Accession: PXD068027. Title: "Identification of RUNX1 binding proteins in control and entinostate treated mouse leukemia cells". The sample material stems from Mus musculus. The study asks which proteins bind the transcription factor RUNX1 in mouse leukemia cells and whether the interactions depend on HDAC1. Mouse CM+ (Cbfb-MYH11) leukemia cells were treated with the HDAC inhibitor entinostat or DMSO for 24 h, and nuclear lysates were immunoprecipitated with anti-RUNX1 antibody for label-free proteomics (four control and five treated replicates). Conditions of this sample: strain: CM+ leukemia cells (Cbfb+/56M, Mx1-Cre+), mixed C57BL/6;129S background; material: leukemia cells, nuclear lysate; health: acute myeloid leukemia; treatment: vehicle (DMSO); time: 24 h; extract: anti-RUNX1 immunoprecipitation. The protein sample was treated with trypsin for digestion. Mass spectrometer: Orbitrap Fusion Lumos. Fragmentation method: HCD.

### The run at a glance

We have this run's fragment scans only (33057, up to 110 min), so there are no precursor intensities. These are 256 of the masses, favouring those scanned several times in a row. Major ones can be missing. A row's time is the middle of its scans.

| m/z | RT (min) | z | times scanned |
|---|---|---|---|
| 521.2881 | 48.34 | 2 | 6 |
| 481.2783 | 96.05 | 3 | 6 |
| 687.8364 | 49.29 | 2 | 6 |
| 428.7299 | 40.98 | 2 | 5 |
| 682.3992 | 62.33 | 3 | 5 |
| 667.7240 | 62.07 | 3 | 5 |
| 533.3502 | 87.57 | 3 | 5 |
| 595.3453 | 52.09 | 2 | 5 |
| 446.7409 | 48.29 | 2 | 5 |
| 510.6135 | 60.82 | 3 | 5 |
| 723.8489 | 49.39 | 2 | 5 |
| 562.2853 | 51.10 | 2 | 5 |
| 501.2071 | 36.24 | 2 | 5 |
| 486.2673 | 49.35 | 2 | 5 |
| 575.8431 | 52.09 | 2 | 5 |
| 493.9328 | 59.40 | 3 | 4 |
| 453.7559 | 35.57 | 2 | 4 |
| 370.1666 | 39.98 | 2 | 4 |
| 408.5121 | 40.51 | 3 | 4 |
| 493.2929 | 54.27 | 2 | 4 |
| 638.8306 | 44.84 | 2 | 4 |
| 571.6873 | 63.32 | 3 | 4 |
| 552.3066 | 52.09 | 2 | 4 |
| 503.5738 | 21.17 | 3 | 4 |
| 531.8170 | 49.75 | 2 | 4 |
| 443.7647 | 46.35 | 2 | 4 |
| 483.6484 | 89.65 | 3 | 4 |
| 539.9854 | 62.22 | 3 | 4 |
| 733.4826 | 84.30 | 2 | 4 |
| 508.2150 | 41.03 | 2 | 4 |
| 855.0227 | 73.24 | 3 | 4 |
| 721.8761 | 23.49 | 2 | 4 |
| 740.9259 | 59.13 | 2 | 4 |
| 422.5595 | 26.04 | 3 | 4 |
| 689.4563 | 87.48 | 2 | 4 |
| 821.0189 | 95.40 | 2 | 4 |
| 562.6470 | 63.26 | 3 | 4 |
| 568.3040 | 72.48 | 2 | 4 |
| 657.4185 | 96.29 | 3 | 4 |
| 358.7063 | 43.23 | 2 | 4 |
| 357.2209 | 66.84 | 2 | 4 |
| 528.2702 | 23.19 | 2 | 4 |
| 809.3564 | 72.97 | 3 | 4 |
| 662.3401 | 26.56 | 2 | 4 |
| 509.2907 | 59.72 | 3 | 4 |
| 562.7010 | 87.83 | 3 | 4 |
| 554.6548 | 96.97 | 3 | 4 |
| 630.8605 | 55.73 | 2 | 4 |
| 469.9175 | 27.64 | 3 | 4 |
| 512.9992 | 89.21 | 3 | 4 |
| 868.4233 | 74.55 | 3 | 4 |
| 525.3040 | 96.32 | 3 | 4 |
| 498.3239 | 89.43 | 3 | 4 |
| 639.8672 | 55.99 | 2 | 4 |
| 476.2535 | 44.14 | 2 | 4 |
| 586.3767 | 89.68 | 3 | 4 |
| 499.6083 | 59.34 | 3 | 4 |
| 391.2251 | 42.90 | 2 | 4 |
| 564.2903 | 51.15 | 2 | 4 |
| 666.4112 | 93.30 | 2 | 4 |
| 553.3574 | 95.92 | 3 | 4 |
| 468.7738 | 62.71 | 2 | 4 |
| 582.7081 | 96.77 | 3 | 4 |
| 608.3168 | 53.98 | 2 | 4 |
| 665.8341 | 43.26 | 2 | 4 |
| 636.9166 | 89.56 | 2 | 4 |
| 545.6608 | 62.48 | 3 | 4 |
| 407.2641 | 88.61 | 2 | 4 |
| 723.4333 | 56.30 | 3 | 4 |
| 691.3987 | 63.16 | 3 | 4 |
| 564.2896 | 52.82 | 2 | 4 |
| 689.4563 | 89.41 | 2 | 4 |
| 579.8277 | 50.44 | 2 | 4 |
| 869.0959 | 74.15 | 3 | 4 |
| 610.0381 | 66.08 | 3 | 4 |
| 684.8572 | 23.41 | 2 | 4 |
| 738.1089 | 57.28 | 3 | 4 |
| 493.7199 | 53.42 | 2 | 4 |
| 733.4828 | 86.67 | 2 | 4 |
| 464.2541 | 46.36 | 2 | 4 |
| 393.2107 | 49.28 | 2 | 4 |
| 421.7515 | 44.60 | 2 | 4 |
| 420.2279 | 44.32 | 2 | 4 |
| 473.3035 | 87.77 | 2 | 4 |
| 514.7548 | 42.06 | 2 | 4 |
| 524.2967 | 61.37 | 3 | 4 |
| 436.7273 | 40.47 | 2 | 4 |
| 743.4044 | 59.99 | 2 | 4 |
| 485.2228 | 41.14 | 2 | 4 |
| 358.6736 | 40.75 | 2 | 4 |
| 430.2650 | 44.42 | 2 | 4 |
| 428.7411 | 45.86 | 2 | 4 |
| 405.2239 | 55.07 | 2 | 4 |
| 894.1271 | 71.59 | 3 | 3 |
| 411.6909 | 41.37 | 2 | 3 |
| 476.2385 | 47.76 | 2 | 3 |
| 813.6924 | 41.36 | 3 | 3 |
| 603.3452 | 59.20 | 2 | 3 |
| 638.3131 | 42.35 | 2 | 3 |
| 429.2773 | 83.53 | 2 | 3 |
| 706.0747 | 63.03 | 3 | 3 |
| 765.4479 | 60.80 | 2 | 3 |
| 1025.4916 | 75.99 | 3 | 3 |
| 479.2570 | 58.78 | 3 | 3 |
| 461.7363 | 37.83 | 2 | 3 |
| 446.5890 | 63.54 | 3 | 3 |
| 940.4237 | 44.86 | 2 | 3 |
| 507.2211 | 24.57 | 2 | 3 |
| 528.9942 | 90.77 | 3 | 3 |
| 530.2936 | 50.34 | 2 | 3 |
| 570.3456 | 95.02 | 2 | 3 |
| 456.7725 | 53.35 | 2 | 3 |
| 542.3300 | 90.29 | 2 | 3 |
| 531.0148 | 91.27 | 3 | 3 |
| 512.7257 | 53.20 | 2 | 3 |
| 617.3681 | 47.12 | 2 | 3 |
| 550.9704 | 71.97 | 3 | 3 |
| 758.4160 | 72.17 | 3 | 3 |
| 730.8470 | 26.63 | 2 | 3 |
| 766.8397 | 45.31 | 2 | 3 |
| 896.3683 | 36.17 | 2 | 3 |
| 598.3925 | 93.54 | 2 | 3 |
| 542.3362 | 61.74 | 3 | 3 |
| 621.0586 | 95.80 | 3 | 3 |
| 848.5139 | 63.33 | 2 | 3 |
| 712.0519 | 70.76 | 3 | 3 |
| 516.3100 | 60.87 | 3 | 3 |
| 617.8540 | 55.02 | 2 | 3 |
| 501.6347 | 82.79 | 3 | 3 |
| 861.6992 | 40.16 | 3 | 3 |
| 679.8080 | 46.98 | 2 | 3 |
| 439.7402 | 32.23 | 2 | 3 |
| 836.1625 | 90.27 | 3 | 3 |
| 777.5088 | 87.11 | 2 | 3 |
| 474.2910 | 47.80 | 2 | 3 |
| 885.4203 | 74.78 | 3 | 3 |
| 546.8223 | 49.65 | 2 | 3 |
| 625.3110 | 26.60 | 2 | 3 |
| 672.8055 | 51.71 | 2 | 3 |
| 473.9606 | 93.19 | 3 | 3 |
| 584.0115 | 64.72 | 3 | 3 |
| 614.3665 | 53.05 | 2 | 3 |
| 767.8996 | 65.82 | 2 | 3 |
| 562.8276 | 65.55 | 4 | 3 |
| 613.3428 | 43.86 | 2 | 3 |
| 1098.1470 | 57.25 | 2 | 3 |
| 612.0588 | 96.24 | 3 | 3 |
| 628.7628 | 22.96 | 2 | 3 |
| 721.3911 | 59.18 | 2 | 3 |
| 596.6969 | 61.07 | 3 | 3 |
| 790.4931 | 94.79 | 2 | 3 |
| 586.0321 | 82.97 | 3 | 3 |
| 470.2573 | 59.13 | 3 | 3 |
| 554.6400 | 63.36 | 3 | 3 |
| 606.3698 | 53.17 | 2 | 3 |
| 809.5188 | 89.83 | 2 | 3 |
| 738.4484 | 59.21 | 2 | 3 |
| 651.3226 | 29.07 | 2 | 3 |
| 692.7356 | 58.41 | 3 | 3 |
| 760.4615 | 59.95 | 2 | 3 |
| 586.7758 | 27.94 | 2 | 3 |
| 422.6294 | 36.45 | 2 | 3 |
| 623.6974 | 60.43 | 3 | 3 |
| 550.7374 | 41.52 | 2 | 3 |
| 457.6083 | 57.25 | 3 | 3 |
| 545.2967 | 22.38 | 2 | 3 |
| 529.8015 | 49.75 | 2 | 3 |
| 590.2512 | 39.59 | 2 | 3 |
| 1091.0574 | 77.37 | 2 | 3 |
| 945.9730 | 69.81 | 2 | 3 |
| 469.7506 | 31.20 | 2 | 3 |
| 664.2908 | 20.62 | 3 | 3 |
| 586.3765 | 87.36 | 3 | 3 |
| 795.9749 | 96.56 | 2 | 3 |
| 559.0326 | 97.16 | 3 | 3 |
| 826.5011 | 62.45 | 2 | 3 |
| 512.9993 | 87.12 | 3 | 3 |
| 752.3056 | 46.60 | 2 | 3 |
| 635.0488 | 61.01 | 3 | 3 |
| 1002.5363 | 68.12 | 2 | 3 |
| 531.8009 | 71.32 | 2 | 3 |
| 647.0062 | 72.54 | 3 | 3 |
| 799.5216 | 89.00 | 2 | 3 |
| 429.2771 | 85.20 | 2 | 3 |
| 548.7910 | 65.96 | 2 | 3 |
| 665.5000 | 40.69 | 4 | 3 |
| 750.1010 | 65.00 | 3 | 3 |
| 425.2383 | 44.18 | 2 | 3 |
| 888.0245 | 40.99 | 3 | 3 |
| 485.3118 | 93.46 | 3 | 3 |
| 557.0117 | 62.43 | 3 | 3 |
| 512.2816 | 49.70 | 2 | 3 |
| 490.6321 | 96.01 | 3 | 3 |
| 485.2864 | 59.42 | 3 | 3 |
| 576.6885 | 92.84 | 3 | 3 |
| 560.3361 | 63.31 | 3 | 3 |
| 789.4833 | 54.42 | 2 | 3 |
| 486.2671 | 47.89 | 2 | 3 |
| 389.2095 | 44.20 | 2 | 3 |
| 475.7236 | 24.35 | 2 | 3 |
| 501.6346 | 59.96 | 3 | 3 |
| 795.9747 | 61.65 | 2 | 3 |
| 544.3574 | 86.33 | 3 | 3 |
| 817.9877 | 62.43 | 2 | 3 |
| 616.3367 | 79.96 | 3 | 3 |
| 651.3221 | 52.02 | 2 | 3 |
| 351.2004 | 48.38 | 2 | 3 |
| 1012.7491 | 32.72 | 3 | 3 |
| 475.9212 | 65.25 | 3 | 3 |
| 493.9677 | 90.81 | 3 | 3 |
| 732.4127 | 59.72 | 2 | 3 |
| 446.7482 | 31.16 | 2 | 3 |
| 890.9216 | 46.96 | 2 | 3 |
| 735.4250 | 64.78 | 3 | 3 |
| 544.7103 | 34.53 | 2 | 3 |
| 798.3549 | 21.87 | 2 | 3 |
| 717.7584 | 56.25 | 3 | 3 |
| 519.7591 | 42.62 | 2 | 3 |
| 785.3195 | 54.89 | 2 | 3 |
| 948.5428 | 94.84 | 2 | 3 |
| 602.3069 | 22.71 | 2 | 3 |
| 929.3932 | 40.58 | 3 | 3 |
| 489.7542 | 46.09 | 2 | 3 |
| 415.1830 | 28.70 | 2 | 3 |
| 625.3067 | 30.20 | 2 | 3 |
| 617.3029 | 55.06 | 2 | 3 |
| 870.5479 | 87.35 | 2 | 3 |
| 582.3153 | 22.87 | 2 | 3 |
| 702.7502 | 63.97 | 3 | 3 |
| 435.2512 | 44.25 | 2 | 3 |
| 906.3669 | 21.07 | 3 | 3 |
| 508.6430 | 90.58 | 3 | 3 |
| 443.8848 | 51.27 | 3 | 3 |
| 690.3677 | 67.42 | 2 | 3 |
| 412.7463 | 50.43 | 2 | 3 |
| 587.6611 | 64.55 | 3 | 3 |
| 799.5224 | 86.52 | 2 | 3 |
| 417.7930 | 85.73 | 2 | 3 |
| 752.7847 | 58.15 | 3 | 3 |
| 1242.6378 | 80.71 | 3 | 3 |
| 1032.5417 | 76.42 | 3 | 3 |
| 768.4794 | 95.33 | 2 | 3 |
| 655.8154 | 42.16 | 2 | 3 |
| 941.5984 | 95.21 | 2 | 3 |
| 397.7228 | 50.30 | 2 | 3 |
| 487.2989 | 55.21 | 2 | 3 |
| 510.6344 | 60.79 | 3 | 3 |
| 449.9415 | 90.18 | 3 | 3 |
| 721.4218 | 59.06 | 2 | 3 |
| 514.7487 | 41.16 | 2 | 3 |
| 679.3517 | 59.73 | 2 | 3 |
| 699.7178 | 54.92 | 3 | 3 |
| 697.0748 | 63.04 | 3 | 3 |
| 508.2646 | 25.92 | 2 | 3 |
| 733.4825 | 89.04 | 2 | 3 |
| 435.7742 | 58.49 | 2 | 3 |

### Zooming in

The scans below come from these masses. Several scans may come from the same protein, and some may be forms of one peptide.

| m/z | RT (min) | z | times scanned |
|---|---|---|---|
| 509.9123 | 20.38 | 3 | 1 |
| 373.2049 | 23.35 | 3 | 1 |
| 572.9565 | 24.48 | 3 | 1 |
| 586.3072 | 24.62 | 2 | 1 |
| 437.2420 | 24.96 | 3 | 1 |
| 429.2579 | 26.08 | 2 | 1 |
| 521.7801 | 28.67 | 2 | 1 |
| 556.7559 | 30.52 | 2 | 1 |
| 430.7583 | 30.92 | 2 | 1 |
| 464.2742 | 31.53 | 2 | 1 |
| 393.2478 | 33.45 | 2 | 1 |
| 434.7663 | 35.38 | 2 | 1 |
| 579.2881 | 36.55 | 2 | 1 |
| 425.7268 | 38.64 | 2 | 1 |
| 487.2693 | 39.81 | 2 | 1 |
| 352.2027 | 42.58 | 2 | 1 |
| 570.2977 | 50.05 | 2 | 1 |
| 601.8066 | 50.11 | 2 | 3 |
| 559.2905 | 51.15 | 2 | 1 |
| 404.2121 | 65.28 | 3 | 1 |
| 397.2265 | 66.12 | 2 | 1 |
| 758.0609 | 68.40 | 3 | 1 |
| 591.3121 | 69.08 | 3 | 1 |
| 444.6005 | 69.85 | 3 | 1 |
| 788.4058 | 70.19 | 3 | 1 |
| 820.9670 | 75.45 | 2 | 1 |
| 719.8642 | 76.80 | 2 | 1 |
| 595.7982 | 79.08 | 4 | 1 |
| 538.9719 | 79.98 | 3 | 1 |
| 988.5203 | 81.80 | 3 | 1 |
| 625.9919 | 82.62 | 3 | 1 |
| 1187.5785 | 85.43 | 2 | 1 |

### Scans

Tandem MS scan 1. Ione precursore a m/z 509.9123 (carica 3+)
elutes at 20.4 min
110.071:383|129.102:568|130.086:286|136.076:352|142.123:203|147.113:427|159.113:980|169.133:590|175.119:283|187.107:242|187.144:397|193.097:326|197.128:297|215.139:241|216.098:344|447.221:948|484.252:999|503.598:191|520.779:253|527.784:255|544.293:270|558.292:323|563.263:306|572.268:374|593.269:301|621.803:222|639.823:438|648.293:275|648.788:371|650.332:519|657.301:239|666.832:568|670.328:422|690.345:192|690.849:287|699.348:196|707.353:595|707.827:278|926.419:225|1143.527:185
Peptide: ITQSTASSHMPPDR
Assignment confidence: probable, 90%
From: 2'-5'-oligoadenylate synthase 3 (Oas3, Q8VI93)
Ion assignments: immonium H at 110.071 | y1 at 175.119 | a2 at 187.144 | b2-18 at 197.128 | b2 at 215.139 | y4 at 484.252 | y11^2+ at 593.269 | y12-18^2+ at 648.293 | y12-17^2+ at 648.788 | y12^2+ at 657.301 | y13^2+ at 707.827 | y8 at 926.419

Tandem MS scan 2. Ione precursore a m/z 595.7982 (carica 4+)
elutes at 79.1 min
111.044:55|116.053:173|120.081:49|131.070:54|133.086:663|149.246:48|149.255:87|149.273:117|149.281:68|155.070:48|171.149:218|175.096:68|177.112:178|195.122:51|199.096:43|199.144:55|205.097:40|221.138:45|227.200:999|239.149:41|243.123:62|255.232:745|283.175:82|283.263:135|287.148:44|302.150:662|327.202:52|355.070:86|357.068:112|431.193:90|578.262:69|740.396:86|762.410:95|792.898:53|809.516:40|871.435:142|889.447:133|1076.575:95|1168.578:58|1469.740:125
Peptide: unassigned

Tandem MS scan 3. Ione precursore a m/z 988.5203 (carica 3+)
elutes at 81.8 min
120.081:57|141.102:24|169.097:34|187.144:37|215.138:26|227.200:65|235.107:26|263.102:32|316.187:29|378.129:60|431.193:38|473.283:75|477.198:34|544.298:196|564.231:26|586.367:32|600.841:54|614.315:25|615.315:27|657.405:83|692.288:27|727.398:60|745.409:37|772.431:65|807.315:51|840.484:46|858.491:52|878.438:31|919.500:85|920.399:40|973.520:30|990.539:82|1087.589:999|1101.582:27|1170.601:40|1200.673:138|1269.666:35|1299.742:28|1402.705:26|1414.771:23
Peptide: TLTSQTLLDQSVDFDVLPAFDALGQLR
Assignment confidence: secure, 99%
From: 2'-5'-oligoadenylate synthase 3 (Oas3, Q8VI93)
Ion assignments: immonium F at 120.081 | int(PA-28) at 141.102 | int(PA) at 169.097 | a2 at 187.144 | b2 at 215.138 | int(DF-28) at 235.107 | int(DF) at 263.102 | b3 at 316.187 | int(DFD) at 378.129 | int(PAFD) at 431.193 | y4 at 473.283 | int(VDFD) at 477.198 | y10^2+ at 544.298 | y5 at 586.367 | y11^2+ at 600.841 | b6-18 at 614.315 | int(PAFDAL) at 615.315 | y6 at 657.405 | b7-18 at 727.398 | b7 at 745.409 | y7 at 772.431 | b8-18 at 840.484 | b8 at 858.491 | y8 at 919.500 | b9 at 973.520 | y9 at 990.539 | y10 at 1087.589 | b10 at 1101.582 | b11-18 at 1170.601 | y11 at 1200.673 | b12-18 at 1269.666 | y12 at 1299.742 | b13 at 1402.705 | y13 at 1414.771

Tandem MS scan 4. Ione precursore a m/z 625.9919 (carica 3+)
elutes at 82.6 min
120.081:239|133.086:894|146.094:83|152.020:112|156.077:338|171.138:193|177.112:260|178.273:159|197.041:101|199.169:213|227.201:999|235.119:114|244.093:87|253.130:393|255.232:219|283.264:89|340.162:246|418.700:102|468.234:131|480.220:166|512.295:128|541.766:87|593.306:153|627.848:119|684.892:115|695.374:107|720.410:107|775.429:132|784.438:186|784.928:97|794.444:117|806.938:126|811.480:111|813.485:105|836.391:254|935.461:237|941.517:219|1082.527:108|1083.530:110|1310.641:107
Peptide: HSPSALQDVFVELLSPH
Assignment confidence: secure, 99%
From: Bromodomain adjacent to zinc finger domain protein 1A (Baz1a, O88379)
Ion assignments: immonium F at 120.081 | y1 at 156.077 | y2-18 at 235.119 | y2 at 253.130 | y3 at 340.162 | b8^2+ at 418.700 | b9^2+ at 468.234 | b5 at 480.220 | b10^2+ at 541.766 | b6 at 593.306 | y6 at 695.374 | y7 at 794.444 | b8 at 836.391 | b9 at 935.461 | y8 at 941.517 | b10 at 1082.527 | b10 M+1 at 1083.530 | b12 at 1310.641

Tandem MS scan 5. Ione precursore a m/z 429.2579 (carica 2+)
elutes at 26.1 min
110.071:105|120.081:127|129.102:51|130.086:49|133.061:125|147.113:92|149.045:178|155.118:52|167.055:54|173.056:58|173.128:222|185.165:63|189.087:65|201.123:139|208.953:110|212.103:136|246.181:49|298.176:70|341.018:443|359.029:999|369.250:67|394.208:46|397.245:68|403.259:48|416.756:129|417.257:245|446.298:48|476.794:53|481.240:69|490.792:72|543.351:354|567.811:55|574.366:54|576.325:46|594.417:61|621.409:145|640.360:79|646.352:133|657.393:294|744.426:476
Peptide: LSNPSLVK
Assignment confidence: secure, 99%
From: Bromodomain adjacent to zinc finger domain protein 1A (Baz1a, O88379)
Ion assignments: y1-18 at 129.102 | y1-17 at 130.086 | y1 at 147.113 | a2 at 173.128 | b2 at 201.123 | y2 at 246.181 | int(PSL) at 298.176 | b4-18 at 394.208 | int(PSLV) at 397.245 | y4 at 446.298 | b5-18 at 481.240 | y5 at 543.351 | y6 at 657.393 | y7 at 744.426

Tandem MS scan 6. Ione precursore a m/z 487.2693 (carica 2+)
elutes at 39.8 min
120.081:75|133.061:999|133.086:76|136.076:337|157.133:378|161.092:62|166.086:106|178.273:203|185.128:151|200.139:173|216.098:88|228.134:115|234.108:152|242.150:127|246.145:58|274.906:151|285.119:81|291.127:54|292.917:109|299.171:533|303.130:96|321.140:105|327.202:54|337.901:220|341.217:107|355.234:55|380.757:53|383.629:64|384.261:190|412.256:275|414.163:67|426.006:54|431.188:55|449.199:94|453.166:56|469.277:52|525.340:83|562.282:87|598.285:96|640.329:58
Peptide: ALNILQSTN
Assignment confidence: secure, 99%
From: Replication factor C subunit 5 (Rfc5, Q9D0F6)
Ion assignments: y1 at 133.061 | a2 at 157.133 | b2 at 185.128 | int(LN-28) at 200.139 | y2-18 at 216.098 | int(LN) at 228.134 | y2 at 234.108 | int(LQ) at 242.150 | b3 at 299.171 | y3-18 at 303.130 | y3 at 321.140 | int(LNI) at 341.217 | int(ILQ) at 355.234 | a4 at 384.261 | b4 at 412.256 | y4-18 at 431.188 | y4 at 449.199 | int(NILQ) at 469.277 | b5 at 525.340 | y5 at 562.282

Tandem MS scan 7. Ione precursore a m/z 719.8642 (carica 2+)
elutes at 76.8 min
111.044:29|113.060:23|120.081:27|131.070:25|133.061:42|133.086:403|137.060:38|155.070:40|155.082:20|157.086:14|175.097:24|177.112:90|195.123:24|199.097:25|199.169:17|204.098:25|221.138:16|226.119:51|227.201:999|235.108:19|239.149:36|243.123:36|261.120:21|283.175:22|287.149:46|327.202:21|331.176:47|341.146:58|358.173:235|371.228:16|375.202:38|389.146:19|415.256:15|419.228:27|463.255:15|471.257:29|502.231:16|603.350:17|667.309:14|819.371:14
Peptide: DFGSIFSTLLPGAN
Assignment confidence: probable, 90%
From: Structural maintenance of chromosomes protein 2 (Smc2, Q8CG48)
Ion assignments: immonium F at 120.081 | y1 at 133.061 | y2 at 204.098 | a2 at 235.108 | y3 at 261.120 | y4-17 at 341.146 | y4 at 358.173 | b4-18 at 389.146 | y5 at 471.257 | b5-18 at 502.231 | b6 at 667.309

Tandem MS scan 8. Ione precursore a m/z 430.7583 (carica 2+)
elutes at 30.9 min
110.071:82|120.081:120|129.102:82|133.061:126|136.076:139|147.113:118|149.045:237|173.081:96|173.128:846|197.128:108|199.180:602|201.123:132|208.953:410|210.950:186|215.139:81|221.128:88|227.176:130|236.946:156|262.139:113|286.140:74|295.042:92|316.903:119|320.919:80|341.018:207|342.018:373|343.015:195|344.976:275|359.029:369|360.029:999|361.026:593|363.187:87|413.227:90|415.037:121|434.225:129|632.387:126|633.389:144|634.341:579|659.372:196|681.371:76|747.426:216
Peptide: ILSLATDK
Assignment confidence: secure, 99%
From: Fanconi anemia group I protein homolog (Fanci, Q8K368)
Ion assignments: y1-18 at 129.102 | y1 at 147.113 | a2 at 199.180 | b2 at 227.176 | y2 at 262.139 | y3 at 363.187 | y4 at 434.225 | y6 at 634.341 | y7 at 747.426

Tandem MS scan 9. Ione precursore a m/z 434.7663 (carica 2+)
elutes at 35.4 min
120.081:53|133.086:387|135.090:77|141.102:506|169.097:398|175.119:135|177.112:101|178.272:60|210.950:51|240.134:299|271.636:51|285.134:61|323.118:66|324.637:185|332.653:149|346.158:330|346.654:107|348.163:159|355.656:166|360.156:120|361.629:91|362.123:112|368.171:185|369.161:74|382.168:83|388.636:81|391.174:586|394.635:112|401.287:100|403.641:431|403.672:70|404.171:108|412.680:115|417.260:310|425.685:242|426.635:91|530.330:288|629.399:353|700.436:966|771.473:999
Peptide: PAAVELLR
Assignment confidence: secure, 99%
From: Serine/threonine-protein kinase TAO3 (Taok3, Q8BYC6)
Ion assignments: a2 at 141.102 | b2 at 169.097 | y1 at 175.119 | b3 at 240.134 | y3 at 401.287 | y4 at 530.330 | y5 at 629.399 | y6 at 700.436 | y7 at 771.473

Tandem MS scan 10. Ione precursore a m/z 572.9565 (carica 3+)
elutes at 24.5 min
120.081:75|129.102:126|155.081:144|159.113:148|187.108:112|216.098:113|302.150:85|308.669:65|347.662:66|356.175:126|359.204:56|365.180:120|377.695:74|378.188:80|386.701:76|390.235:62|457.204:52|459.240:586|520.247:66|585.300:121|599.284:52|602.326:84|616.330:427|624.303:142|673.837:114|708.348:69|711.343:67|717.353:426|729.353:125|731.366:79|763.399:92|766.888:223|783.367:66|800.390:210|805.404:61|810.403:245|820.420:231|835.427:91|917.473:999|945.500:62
Peptide: SQKPSNSAPGFPEAATK
Assignment confidence: probable, 90%
From: 2'-5'-oligoadenylate synthase 3 (Oas3, Q8VI93)
Ion assignments: immonium F at 120.081 | y1-18 at 129.102 | int(PG) at 155.081 | y4-17^2+ at 187.108 | b2 at 216.098 | int(PGF) at 302.150 | y6^2+ at 308.669 | b7-18^2+ at 356.175 | b7^2+ at 365.180 | y4 at 390.235 | int(PSNSA) at 457.204 | y9^2+ at 459.240 | int(PGFPEA) at 599.284 | y6 at 616.330 | b7-18 at 711.343 | b7 at 729.353 | y7 at 763.399 | b8-17 at 783.367 | b8 at 800.390 | y8 at 820.420 | y9 at 917.473

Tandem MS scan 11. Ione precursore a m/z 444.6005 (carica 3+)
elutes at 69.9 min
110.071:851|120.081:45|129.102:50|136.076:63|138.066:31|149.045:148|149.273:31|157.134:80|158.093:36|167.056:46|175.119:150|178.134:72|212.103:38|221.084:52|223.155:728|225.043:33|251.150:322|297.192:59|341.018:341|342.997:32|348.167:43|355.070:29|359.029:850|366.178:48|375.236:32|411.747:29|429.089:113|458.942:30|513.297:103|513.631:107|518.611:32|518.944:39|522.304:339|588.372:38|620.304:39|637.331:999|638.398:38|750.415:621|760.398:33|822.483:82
Peptide: ALGPGIPHIINTK isolated at M+1
Assignment confidence: outside chance, 25%
From: DNA-directed RNA polymerase I subunit RPA49 (Polr1e, Q8K202), if the peptide is right
Ion assignments: immonium H at 110.071 | y1-18 at 129.102 | a2 at 157.134 | y7^2+ at 411.747 | y5 at 588.372 | y7 at 822.483

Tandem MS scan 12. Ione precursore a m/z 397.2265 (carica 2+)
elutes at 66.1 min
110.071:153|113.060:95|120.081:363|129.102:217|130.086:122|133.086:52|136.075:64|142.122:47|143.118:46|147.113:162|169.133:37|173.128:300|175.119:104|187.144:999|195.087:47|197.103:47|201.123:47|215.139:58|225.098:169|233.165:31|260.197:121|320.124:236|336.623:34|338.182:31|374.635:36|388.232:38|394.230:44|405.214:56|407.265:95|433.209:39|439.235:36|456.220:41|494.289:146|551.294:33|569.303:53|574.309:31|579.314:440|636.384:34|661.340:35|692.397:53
Peptide: TIGDFLK
Assignment confidence: probable, 95%
From: 2'-5'-oligoadenylate synthase 3 (Oas3, Q8VI93) (or a close relative)
Ion assignments: immonium F at 120.081 | y1-18 at 129.102 | y1-17 at 130.086 | y1 at 147.113 | a2 at 187.144 | b2 at 215.139 | y2 at 260.197 | int(GDF) at 320.124 | y3 at 407.265 | int(IGDF) at 433.209 | y5 at 579.314 | y6 at 692.397

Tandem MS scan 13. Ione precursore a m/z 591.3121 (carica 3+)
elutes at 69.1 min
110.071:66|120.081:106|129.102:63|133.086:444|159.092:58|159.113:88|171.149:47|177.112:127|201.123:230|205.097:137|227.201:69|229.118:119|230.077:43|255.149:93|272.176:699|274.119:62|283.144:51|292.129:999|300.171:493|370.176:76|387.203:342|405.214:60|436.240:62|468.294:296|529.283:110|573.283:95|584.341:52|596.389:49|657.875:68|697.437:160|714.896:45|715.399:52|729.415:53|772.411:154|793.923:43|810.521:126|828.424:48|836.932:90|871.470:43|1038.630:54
Peptide: VEDNFEDIITKPPVR
Assignment confidence: secure, 98%
From: Cytoplasmic dynein 1 light intermediate chain 1 (Dync1li1, Q8R1Q8)
Ion assignments: immonium F at 120.081 | a2 at 201.123 | b2 at 229.118 | y4 at 468.294 | y10^2+ at 584.341 | y5 at 596.389 | y11^2+ at 657.875 | y6 at 697.437 | y12^2+ at 714.896 | y12^2+ M+1 at 715.399 | y13^2+ at 772.411 | y7 at 810.521 | y14-17^2+ at 828.424 | y14^2+ at 836.932 | y9 at 1038.630

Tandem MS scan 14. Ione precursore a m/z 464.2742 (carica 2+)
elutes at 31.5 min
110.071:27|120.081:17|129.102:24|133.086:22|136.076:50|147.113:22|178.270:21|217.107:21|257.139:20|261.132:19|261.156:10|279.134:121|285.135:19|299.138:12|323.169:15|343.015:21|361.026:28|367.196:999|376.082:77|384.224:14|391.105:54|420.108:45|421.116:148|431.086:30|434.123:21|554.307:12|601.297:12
Peptide: HFVGILNK
Assignment confidence: probable, 90%
From: DNA-directed RNA polymerase I subunit RPA49 (Polr1e, Q8K202)
Ion assignments: immonium H at 110.071 | immonium F at 120.081 | y1-18 at 129.102 | y1 at 147.113 | a2 at 257.139 | y2 at 261.156 | b2 at 285.135 | b5 at 554.307

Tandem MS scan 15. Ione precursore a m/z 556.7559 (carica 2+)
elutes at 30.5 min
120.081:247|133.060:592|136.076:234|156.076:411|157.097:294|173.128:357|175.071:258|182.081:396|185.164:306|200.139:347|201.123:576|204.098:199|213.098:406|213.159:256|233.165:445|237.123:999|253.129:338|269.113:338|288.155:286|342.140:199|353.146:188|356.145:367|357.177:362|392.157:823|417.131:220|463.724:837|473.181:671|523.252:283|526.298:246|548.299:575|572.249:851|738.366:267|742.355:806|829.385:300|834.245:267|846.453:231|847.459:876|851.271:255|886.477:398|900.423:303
Peptide: EGPSGLVMEGH
Assignment confidence: secure, 99%
From: Arf-GAP with coiled-coil, ANK repeat and PH domain-containing protein 1 (Acap1, Q8K2H4)
Ion assignments: y1 at 156.076 | y2 at 213.098 | y3 at 342.140 | b4-18 at 353.146 | y9^2+ at 463.724 | y4 at 473.181 | b6-18 at 523.252 | y5 at 572.249 | y7 at 742.355 | y8 at 829.385

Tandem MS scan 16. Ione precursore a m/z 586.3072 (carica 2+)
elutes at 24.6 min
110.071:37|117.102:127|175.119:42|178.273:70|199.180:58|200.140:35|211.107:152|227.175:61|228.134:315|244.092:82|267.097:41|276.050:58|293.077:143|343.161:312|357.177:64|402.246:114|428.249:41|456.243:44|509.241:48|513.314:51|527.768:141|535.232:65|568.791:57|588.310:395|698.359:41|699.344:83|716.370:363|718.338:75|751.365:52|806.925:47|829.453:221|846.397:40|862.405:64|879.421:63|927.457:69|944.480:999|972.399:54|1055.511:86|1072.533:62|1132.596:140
Peptide: VQDLQGEGGIR
Assignment confidence: secure, 99%
From: Zinc finger protein Helios (Ikzf2, P81183)
Ion assignments: y1 at 175.119 | a2 at 200.140 | b2-17 at 211.107 | b2 at 228.134 | int(QD) at 244.092 | b3 at 343.161 | int(QDL) at 357.177 | y4 at 402.246 | a4 at 428.249 | b4 at 456.243 | y10-18^2+ at 527.768 | y6 at 588.310 | y7-18 at 698.359 | y7-17 at 699.344 | y7 at 716.370 | y8 at 829.453 | y9-17 at 927.457 | y9 at 944.480 | y10-17 at 1055.511 | y10 at 1072.533

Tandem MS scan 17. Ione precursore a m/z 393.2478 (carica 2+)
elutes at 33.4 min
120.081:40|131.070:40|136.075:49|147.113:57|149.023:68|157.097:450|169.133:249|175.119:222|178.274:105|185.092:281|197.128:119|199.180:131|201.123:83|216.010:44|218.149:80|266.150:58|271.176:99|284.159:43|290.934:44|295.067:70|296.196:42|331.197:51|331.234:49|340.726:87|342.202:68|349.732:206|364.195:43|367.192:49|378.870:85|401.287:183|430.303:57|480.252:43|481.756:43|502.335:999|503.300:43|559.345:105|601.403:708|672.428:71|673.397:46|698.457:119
Peptide: SPVTLLR
Assignment confidence: probable, 95%
From: Fanconi anemia group I protein homolog (Fanci, Q8K368) (or a close relative)
Ion assignments: a2 at 157.097 | int(PV-28) at 169.133 | y1 at 175.119 | b2 at 185.092 | int(PV) at 197.128 | int(VT) at 201.123 | b3-18 at 266.150 | y2-17 at 271.176 | b3 at 284.159 | y6-18^2+ at 340.726 | y6^2+ at 349.732 | y3 at 401.287 | y4 at 502.335 | y5 at 601.403 | y6 at 698.457

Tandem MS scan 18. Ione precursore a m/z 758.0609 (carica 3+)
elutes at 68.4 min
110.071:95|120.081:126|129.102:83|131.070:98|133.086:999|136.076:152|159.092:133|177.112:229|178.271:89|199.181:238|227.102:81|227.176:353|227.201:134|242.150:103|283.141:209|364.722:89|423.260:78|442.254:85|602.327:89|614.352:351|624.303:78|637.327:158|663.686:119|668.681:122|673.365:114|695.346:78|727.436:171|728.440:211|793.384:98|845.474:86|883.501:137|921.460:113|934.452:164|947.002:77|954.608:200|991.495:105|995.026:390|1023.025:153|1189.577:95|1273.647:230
Peptide: GAVSVQQELDKESGALVDEVAK
Assignment confidence: uncertain, 60%
From: a variant or close relative of Methionine aminopeptidase 2 (Metap2, O08663), if the peptide is right
Ion assignments: y1-18 at 129.102 | y9-18^2+ at 442.254 | y9-18 at 883.501 | y17-17^2+ at 921.460 | y19^2+ at 1023.025

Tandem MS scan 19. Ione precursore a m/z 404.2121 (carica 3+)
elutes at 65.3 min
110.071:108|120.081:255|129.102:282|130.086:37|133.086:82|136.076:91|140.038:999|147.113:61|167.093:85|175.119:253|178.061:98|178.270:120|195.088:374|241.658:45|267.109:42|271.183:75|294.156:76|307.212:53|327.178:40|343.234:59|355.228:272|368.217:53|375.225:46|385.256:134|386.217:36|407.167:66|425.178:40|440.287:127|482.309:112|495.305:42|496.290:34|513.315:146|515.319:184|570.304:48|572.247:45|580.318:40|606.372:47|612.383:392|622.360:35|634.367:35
Peptide: EHSAFQAPPVK
Assignment confidence: secure, 99%
From: Translocating chain-associated membrane protein 1 (Tram1, Q91V04)
Ion assignments: immonium H at 110.071 | immonium F at 120.081 | y1-18 at 129.102 | y1-17 at 130.086 | y1 at 147.113 | b2 at 267.109 | y3 at 343.234 | b4-18 at 407.167 | b4 at 425.178 | y4 at 440.287 | b5 at 572.247 | y6-17 at 622.360

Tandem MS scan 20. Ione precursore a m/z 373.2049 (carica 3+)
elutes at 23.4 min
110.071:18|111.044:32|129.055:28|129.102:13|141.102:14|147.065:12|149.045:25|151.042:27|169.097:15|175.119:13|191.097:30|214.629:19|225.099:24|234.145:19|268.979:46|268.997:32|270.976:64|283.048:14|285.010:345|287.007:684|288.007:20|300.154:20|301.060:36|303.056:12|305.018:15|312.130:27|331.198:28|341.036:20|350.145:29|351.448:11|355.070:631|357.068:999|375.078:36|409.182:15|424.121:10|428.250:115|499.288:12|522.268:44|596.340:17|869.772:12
Peptide: SHSPLPAPPSK
Assignment confidence: probable, 90%
From: Serine/arginine-rich splicing factor 6 (Srsf6, Q3TWW8)
Ion assignments: immonium H at 110.071 | y1-18 at 129.102 | y4^2+ at 214.629 | b2 at 225.099 | y2 at 234.145 | b3 at 312.130 | y3 at 331.198 | b4 at 409.182 | y4 at 428.250 | y5 at 499.288 | b5 at 522.268 | y6 at 596.340

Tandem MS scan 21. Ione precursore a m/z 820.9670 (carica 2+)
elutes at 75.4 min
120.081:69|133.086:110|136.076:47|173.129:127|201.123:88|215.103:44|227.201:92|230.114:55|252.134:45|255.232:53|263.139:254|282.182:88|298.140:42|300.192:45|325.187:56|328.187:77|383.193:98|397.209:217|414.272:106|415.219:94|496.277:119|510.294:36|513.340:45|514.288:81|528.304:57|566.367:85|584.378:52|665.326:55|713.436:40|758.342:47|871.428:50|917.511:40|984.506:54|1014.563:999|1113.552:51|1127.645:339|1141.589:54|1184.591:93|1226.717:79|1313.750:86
Peptide: VDLSVLPAFDAVGPLK
Assignment confidence: secure, 99%
From: 2'-5'-oligoadenylate synthase 3 (Oas3, Q8VI93)
Ion assignments: immonium F at 120.081 | int(LS-28) at 173.129 | int(LS) at 201.123 | b2 at 215.103 | int(LPA) at 282.182 | a3 at 300.192 | int(AVGP) at 325.187 | b3 at 328.187 | b4-18 at 397.209 | y4 at 414.272 | b4 at 415.219 | b5-18 at 496.277 | y5 at 513.340 | b5 at 514.288 | y6 at 584.378 | y9 at 917.511 | y10 at 1014.563 | y11 at 1127.645 | y12 at 1226.717 | y13 at 1313.750

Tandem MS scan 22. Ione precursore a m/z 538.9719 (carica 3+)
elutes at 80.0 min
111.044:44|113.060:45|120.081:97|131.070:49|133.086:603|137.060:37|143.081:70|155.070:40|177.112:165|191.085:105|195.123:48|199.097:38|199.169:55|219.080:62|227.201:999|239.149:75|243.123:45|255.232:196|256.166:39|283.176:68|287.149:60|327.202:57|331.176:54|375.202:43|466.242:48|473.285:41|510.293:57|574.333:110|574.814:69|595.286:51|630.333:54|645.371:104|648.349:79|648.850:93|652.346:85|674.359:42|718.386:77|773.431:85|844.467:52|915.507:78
Peptide: SMLAALIAAQATALNR
Assignment confidence: probable, 90%
From: Ribonucleoprotein PTB-binding 1 (Raver1, Q9CW46)
Ion assignments: a2 at 191.085 | b2 at 219.080 | y4 at 473.285 | y5 at 574.333 | y6 at 645.371 | y7 at 773.431 | y8 at 844.467 | y9 at 915.507

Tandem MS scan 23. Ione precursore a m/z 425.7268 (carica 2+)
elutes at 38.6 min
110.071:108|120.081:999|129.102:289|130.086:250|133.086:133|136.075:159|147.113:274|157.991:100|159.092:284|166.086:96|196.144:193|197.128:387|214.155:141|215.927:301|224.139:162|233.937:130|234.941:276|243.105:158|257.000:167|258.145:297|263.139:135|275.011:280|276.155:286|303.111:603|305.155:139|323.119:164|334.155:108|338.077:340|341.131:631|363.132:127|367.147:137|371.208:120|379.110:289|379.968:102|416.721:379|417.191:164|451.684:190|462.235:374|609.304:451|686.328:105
Peptide: QLSTVM(+15.99)R
Assignment confidence: uncertain, 60%
From: Glia-derived nexin (Serpine2, Q07235), if the peptide is right
Ion assignments: a2 at 214.155 | b2-18 at 224.139 | y5^2+ at 305.155 | parent-18^2+ at 416.721 | y5 at 609.304

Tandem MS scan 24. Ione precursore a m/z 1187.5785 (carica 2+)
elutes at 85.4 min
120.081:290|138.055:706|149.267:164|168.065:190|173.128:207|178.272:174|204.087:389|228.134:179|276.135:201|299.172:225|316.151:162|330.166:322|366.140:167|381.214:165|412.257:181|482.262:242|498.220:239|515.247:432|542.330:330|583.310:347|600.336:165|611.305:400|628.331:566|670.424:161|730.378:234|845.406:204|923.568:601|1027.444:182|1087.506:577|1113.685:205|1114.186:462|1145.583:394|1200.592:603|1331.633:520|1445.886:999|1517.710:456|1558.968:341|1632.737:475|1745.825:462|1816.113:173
Peptide: TDIANILDWMLNQDFTTAYK isolated at M+1
Assignment confidence: secure, 99%
From: Replication factor C subunit 5 (Rfc5, Q9D0F6)
Ion assignments: immonium F at 120.081 | int(NI) at 228.134 | int(IAN) at 299.172 | b3 at 330.166 | y3 at 381.214 | int(IANI) at 412.257 | y4 at 482.262 | b5-17 at 498.220 | b5 at 515.247 | y5 at 583.310 | a6 at 600.336 | b6-17 at 611.305 | b6 at 628.331 | y6 at 730.378 | y7 at 845.406 | y9 at 1087.506 | y10 at 1200.592 | y11 at 1331.633 | y12 at 1517.710 | y13 at 1632.737 | y14 at 1745.825

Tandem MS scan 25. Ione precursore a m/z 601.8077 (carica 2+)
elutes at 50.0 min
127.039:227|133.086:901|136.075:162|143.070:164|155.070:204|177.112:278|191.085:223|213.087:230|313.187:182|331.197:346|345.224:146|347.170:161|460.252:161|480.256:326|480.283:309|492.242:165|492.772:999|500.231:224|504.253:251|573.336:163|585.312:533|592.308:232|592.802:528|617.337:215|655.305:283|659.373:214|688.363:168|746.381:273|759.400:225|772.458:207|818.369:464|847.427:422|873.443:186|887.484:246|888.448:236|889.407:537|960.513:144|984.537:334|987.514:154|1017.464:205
Peptide: MSPDLSQIPSK
Assignment confidence: secure, 99%
From: 2'-5'-oligoadenylate synthase 3 (Oas3, Q8VI93)
Ion assignments: a2 at 191.085 | y3-18 at 313.187 | y3 at 331.197 | y9^2+ at 492.772 | parent-18^2+ at 592.802 | y6 at 659.373 | y7 at 772.458 | y8 at 887.484 | y9 at 984.537

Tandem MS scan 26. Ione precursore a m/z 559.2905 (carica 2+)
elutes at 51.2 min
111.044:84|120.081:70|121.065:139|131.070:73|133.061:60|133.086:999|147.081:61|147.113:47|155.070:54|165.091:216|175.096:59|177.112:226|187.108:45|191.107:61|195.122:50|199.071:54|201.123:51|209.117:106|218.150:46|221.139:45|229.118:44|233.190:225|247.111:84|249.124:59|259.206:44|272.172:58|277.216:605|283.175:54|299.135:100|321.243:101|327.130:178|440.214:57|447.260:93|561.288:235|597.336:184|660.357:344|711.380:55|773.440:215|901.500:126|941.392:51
Peptide: ESGALVDEVAK
Assignment confidence: secure, 99%
From: Methionine aminopeptidase 2 (Metap2, O08663)
Ion assignments: y1 at 147.113 | b2-18 at 199.071 | y2-17 at 201.123 | y2 at 218.150 | b4-18 at 327.130 | b5-18 at 440.214 | y5 at 561.288 | y6 at 660.357 | y7 at 773.440 | y9 at 901.500

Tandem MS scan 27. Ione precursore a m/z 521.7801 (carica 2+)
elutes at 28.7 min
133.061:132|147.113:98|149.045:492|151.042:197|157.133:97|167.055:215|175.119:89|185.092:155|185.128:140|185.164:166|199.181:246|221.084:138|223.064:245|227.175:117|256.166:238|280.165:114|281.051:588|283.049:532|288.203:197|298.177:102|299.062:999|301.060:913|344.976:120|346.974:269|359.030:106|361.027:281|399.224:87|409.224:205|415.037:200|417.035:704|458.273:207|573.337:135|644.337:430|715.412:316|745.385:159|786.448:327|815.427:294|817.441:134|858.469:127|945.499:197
Peptide: PSLTPSGDLR
Assignment confidence: secure, 99%
From: Nuclear pore complex protein Nup153 (Nup153, E9Q3G8)
Ion assignments: y1 at 175.119 | b2 at 185.092 | b3-18 at 280.165 | y2 at 288.203 | b3 at 298.177 | b4 at 399.224 | y6 at 644.337 | y7 at 745.385 | y8 at 858.469 | y9 at 945.499

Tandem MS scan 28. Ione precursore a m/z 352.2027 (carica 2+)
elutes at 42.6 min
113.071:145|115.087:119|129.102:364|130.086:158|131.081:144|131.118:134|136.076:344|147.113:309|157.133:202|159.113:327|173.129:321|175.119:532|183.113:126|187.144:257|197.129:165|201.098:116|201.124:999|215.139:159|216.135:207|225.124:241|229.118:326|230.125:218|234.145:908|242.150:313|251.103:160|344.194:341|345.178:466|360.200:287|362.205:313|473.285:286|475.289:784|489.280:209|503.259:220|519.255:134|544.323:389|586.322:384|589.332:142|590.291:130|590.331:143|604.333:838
Peptide: GTALQGR isolated at M+1
Assignment confidence: uncertain, 60%
From: 2'-5'-oligoadenylate synthase 3 (Oas3, Q8VI93), if the peptide is right
Ion assignments: a2 at 131.081 | y1 at 175.119 | y3 at 360.200 | y4 at 473.285 | y5 at 544.323

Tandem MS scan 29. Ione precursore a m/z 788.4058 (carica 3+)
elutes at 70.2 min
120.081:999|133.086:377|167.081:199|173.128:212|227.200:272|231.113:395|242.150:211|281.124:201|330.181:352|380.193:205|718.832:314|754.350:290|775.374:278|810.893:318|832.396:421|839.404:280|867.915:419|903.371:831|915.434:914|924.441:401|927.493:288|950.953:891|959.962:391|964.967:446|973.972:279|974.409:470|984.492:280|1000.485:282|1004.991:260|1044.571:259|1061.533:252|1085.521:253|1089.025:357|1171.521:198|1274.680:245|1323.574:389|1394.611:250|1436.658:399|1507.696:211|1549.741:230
Peptide: AGILDLGHPIYQGPNQALEDNK
Assignment confidence: uncertain, 60%
From: 2'-5'-oligoadenylate synthase 3 (Oas3, Q8VI93), if the peptide is right
Ion assignments: b3 at 242.150 | y18^2+ at 1004.991 | y19^2+ at 1061.533 | y10 at 1085.521

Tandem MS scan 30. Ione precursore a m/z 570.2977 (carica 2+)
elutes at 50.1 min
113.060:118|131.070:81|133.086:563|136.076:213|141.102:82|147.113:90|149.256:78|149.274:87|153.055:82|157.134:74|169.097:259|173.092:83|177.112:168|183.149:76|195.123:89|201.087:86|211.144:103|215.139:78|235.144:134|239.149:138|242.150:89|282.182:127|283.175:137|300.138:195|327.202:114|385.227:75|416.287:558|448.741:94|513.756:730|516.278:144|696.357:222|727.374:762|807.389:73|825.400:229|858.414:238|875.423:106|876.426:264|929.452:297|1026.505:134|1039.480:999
Peptide: IPAMPNPSANK
Assignment confidence: secure, 99%
From: 2'-5'-oligoadenylate synthase 3 (Oas3, Q8VI93)
Ion assignments: y1 at 147.113 | a2 at 183.149 | b2 at 211.144 | b3 at 282.182 | int(PAM) at 300.138 | y10^2+ at 513.756 | y5 at 516.278 | y7 at 727.374 | y8 at 858.414 | y9 at 929.452 | y10 at 1026.505

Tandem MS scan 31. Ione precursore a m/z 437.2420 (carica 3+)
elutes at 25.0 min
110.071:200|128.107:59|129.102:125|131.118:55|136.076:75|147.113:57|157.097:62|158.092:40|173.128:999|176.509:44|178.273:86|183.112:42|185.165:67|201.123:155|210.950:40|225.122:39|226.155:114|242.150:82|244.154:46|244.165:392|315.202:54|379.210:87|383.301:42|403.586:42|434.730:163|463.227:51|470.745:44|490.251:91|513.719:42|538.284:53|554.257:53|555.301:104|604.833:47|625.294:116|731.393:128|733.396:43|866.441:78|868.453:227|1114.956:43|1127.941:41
Peptide: TVLQHSSELAPK
Assignment confidence: secure, 99%
From: Integrator complex subunit 1 (Ints1, Q6P4S8)
Ion assignments: immonium H at 110.071 | y1-18 at 129.102 | y1 at 147.113 | a2 at 173.128 | b2-18 at 183.112 | b2 at 201.123 | y2-18 at 226.155 | int(LQ) at 242.150 | y2 at 244.165 | y3 at 315.202 | int(LQH) at 379.210 | y8^2+ at 434.730 | y9-17^2+ at 490.251 | y10^2+ at 555.301 | y11^2+ at 604.833 | y7 at 731.393 | y8 at 868.453

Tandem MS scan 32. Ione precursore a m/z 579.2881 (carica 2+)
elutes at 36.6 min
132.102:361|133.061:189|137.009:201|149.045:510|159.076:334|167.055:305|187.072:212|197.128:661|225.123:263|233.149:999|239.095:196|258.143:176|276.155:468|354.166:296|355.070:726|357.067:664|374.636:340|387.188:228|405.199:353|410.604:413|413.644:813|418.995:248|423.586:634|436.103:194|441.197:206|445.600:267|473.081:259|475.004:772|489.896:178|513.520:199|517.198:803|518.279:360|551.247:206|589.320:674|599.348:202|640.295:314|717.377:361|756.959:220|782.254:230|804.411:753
Peptide: (-17.03)-QLESQALEEK
Assignment confidence: secure, 99%
From: Methionine aminopeptidase 2 (Metap2, O08663)
Ion assignments: a2 at 197.128 | b2 at 225.123 | y2-18 at 258.143 | y2 at 276.155 | b3 at 354.166 | y3-18 at 387.188 | y3 at 405.199 | b4 at 441.197 | y4 at 518.279 | b5-18 at 551.247 | y5 at 589.320 | b6 at 640.295 | y6 at 717.377 | y7 at 804.411

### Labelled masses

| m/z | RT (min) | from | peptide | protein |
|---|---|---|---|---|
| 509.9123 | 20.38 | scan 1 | ITQSTASSHMPPDR | Oas3 |
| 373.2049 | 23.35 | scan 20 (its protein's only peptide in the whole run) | SHSPLPAPPSK | Srsf6 (rests on one peptide) |
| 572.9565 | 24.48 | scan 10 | SQKPSNSAPGFPEAATK | Oas3 |
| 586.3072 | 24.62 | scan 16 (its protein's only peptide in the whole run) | VQDLQGEGGIR | Ikzf2 (rests on one peptide) |
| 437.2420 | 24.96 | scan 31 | TVLQHSSELAPK | Ints1 |
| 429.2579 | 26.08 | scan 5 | LSNPSLVK | Baz1a |
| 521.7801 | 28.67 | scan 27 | PSLTPSGDLR | Nup153 |
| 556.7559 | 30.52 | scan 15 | EGPSGLVMEGH | Acap1 |
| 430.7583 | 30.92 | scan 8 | ILSLATDK | Fanci |
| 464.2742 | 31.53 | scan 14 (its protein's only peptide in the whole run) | HFVGILNK | Polr1e (rests on one peptide) |
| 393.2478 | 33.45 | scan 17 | SPVTLLR | Fanci (or a close relative) |
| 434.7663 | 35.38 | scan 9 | PAAVELLR | Taok3 |
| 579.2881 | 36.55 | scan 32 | (-17.03)-QLESQALEEK | Metap2 |
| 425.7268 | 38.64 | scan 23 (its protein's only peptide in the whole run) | QLSTVM(+15.99)R (uncertain) | Serpine2, if the peptide is right (rests on one peptide) |
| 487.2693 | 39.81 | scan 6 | ALNILQSTN | Rfc5 |
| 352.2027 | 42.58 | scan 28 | GTALQGR isolated at M+1 (uncertain) | Oas3, if the peptide is right |
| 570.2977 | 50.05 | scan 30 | IPAMPNPSANK | Oas3 |
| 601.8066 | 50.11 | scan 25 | MSPDLSQIPSK | Oas3 |
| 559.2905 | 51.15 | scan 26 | ESGALVDEVAK | Metap2 |
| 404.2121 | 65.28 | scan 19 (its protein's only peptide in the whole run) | EHSAFQAPPVK | Tram1 (rests on one peptide) |
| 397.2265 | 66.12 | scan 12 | TIGDFLK | Oas3 (or a close relative) |
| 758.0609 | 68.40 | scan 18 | GAVSVQQELDKESGALVDEVAK (uncertain) | a variant or close relative of Metap2, if the peptide is right |
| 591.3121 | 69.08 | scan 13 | VEDNFEDIITKPPVR | Dync1li1 |
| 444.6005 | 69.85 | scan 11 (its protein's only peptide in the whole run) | ALGPGIPHIINTK isolated at M+1 (only a guess) | Polr1e, if the peptide is right (rests on one peptide) |
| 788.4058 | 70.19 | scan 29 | AGILDLGHPIYQGPNQALEDNK (uncertain) | Oas3, if the peptide is right |
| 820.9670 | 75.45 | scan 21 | VDLSVLPAFDAVGPLK | Oas3 |
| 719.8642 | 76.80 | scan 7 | DFGSIFSTLLPGAN | Smc2 |
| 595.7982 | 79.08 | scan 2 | unlabelled | - |
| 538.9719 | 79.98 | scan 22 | SMLAALIAAQATALNR | Raver1 |
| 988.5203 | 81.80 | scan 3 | TLTSQTLLDQSVDFDVLPAFDALGQLR | Oas3 |
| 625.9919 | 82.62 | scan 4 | HSPSALQDVFVELLSPH | Baz1a |
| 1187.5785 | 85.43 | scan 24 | TDIANILDWMLNQDFTTAYK isolated at M+1 | Rfc5 |

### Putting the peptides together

- Scans 1, 3, 10, 12, 21, 25 and 30: 7 peptides of 2'-5'-oligoadenylate synthase 3 (Oas3, Q8VI93). These scans cover residues 378-405, 433-446, 456-466, 592-607, 925-951 and 1073-1079 of its 1138 residues. 1 of the peptides could also come from a close relative. Scans 28 and 29 may belong here too.
- Scans 4 and 5: 2 peptides of Bromodomain adjacent to zinc finger domain protein 1A (Baz1a, O88379). These scans cover residues 592-599 and 1338-1354 of its 1555 residues.
- Scans 6 and 24: 2 peptides of Replication factor C subunit 5 (Rfc5, Q9D0F6). These scans cover residues 215-223 and 244-263 of its 339 residues.
- Scans 8 and 17: 2 peptides of Fanconi anemia group I protein homolog (Fanci, Q8K368). These scans cover residues 5-12 and 1037-1043 of its 1330 residues. 1 of the peptides could also come from a close relative.
- Scans 26 and 32: 2 peptides of Methionine aminopeptidase 2 (Metap2, O08663). These scans cover residues 59-79 of its 478 residues. Scan 18 may belong here too.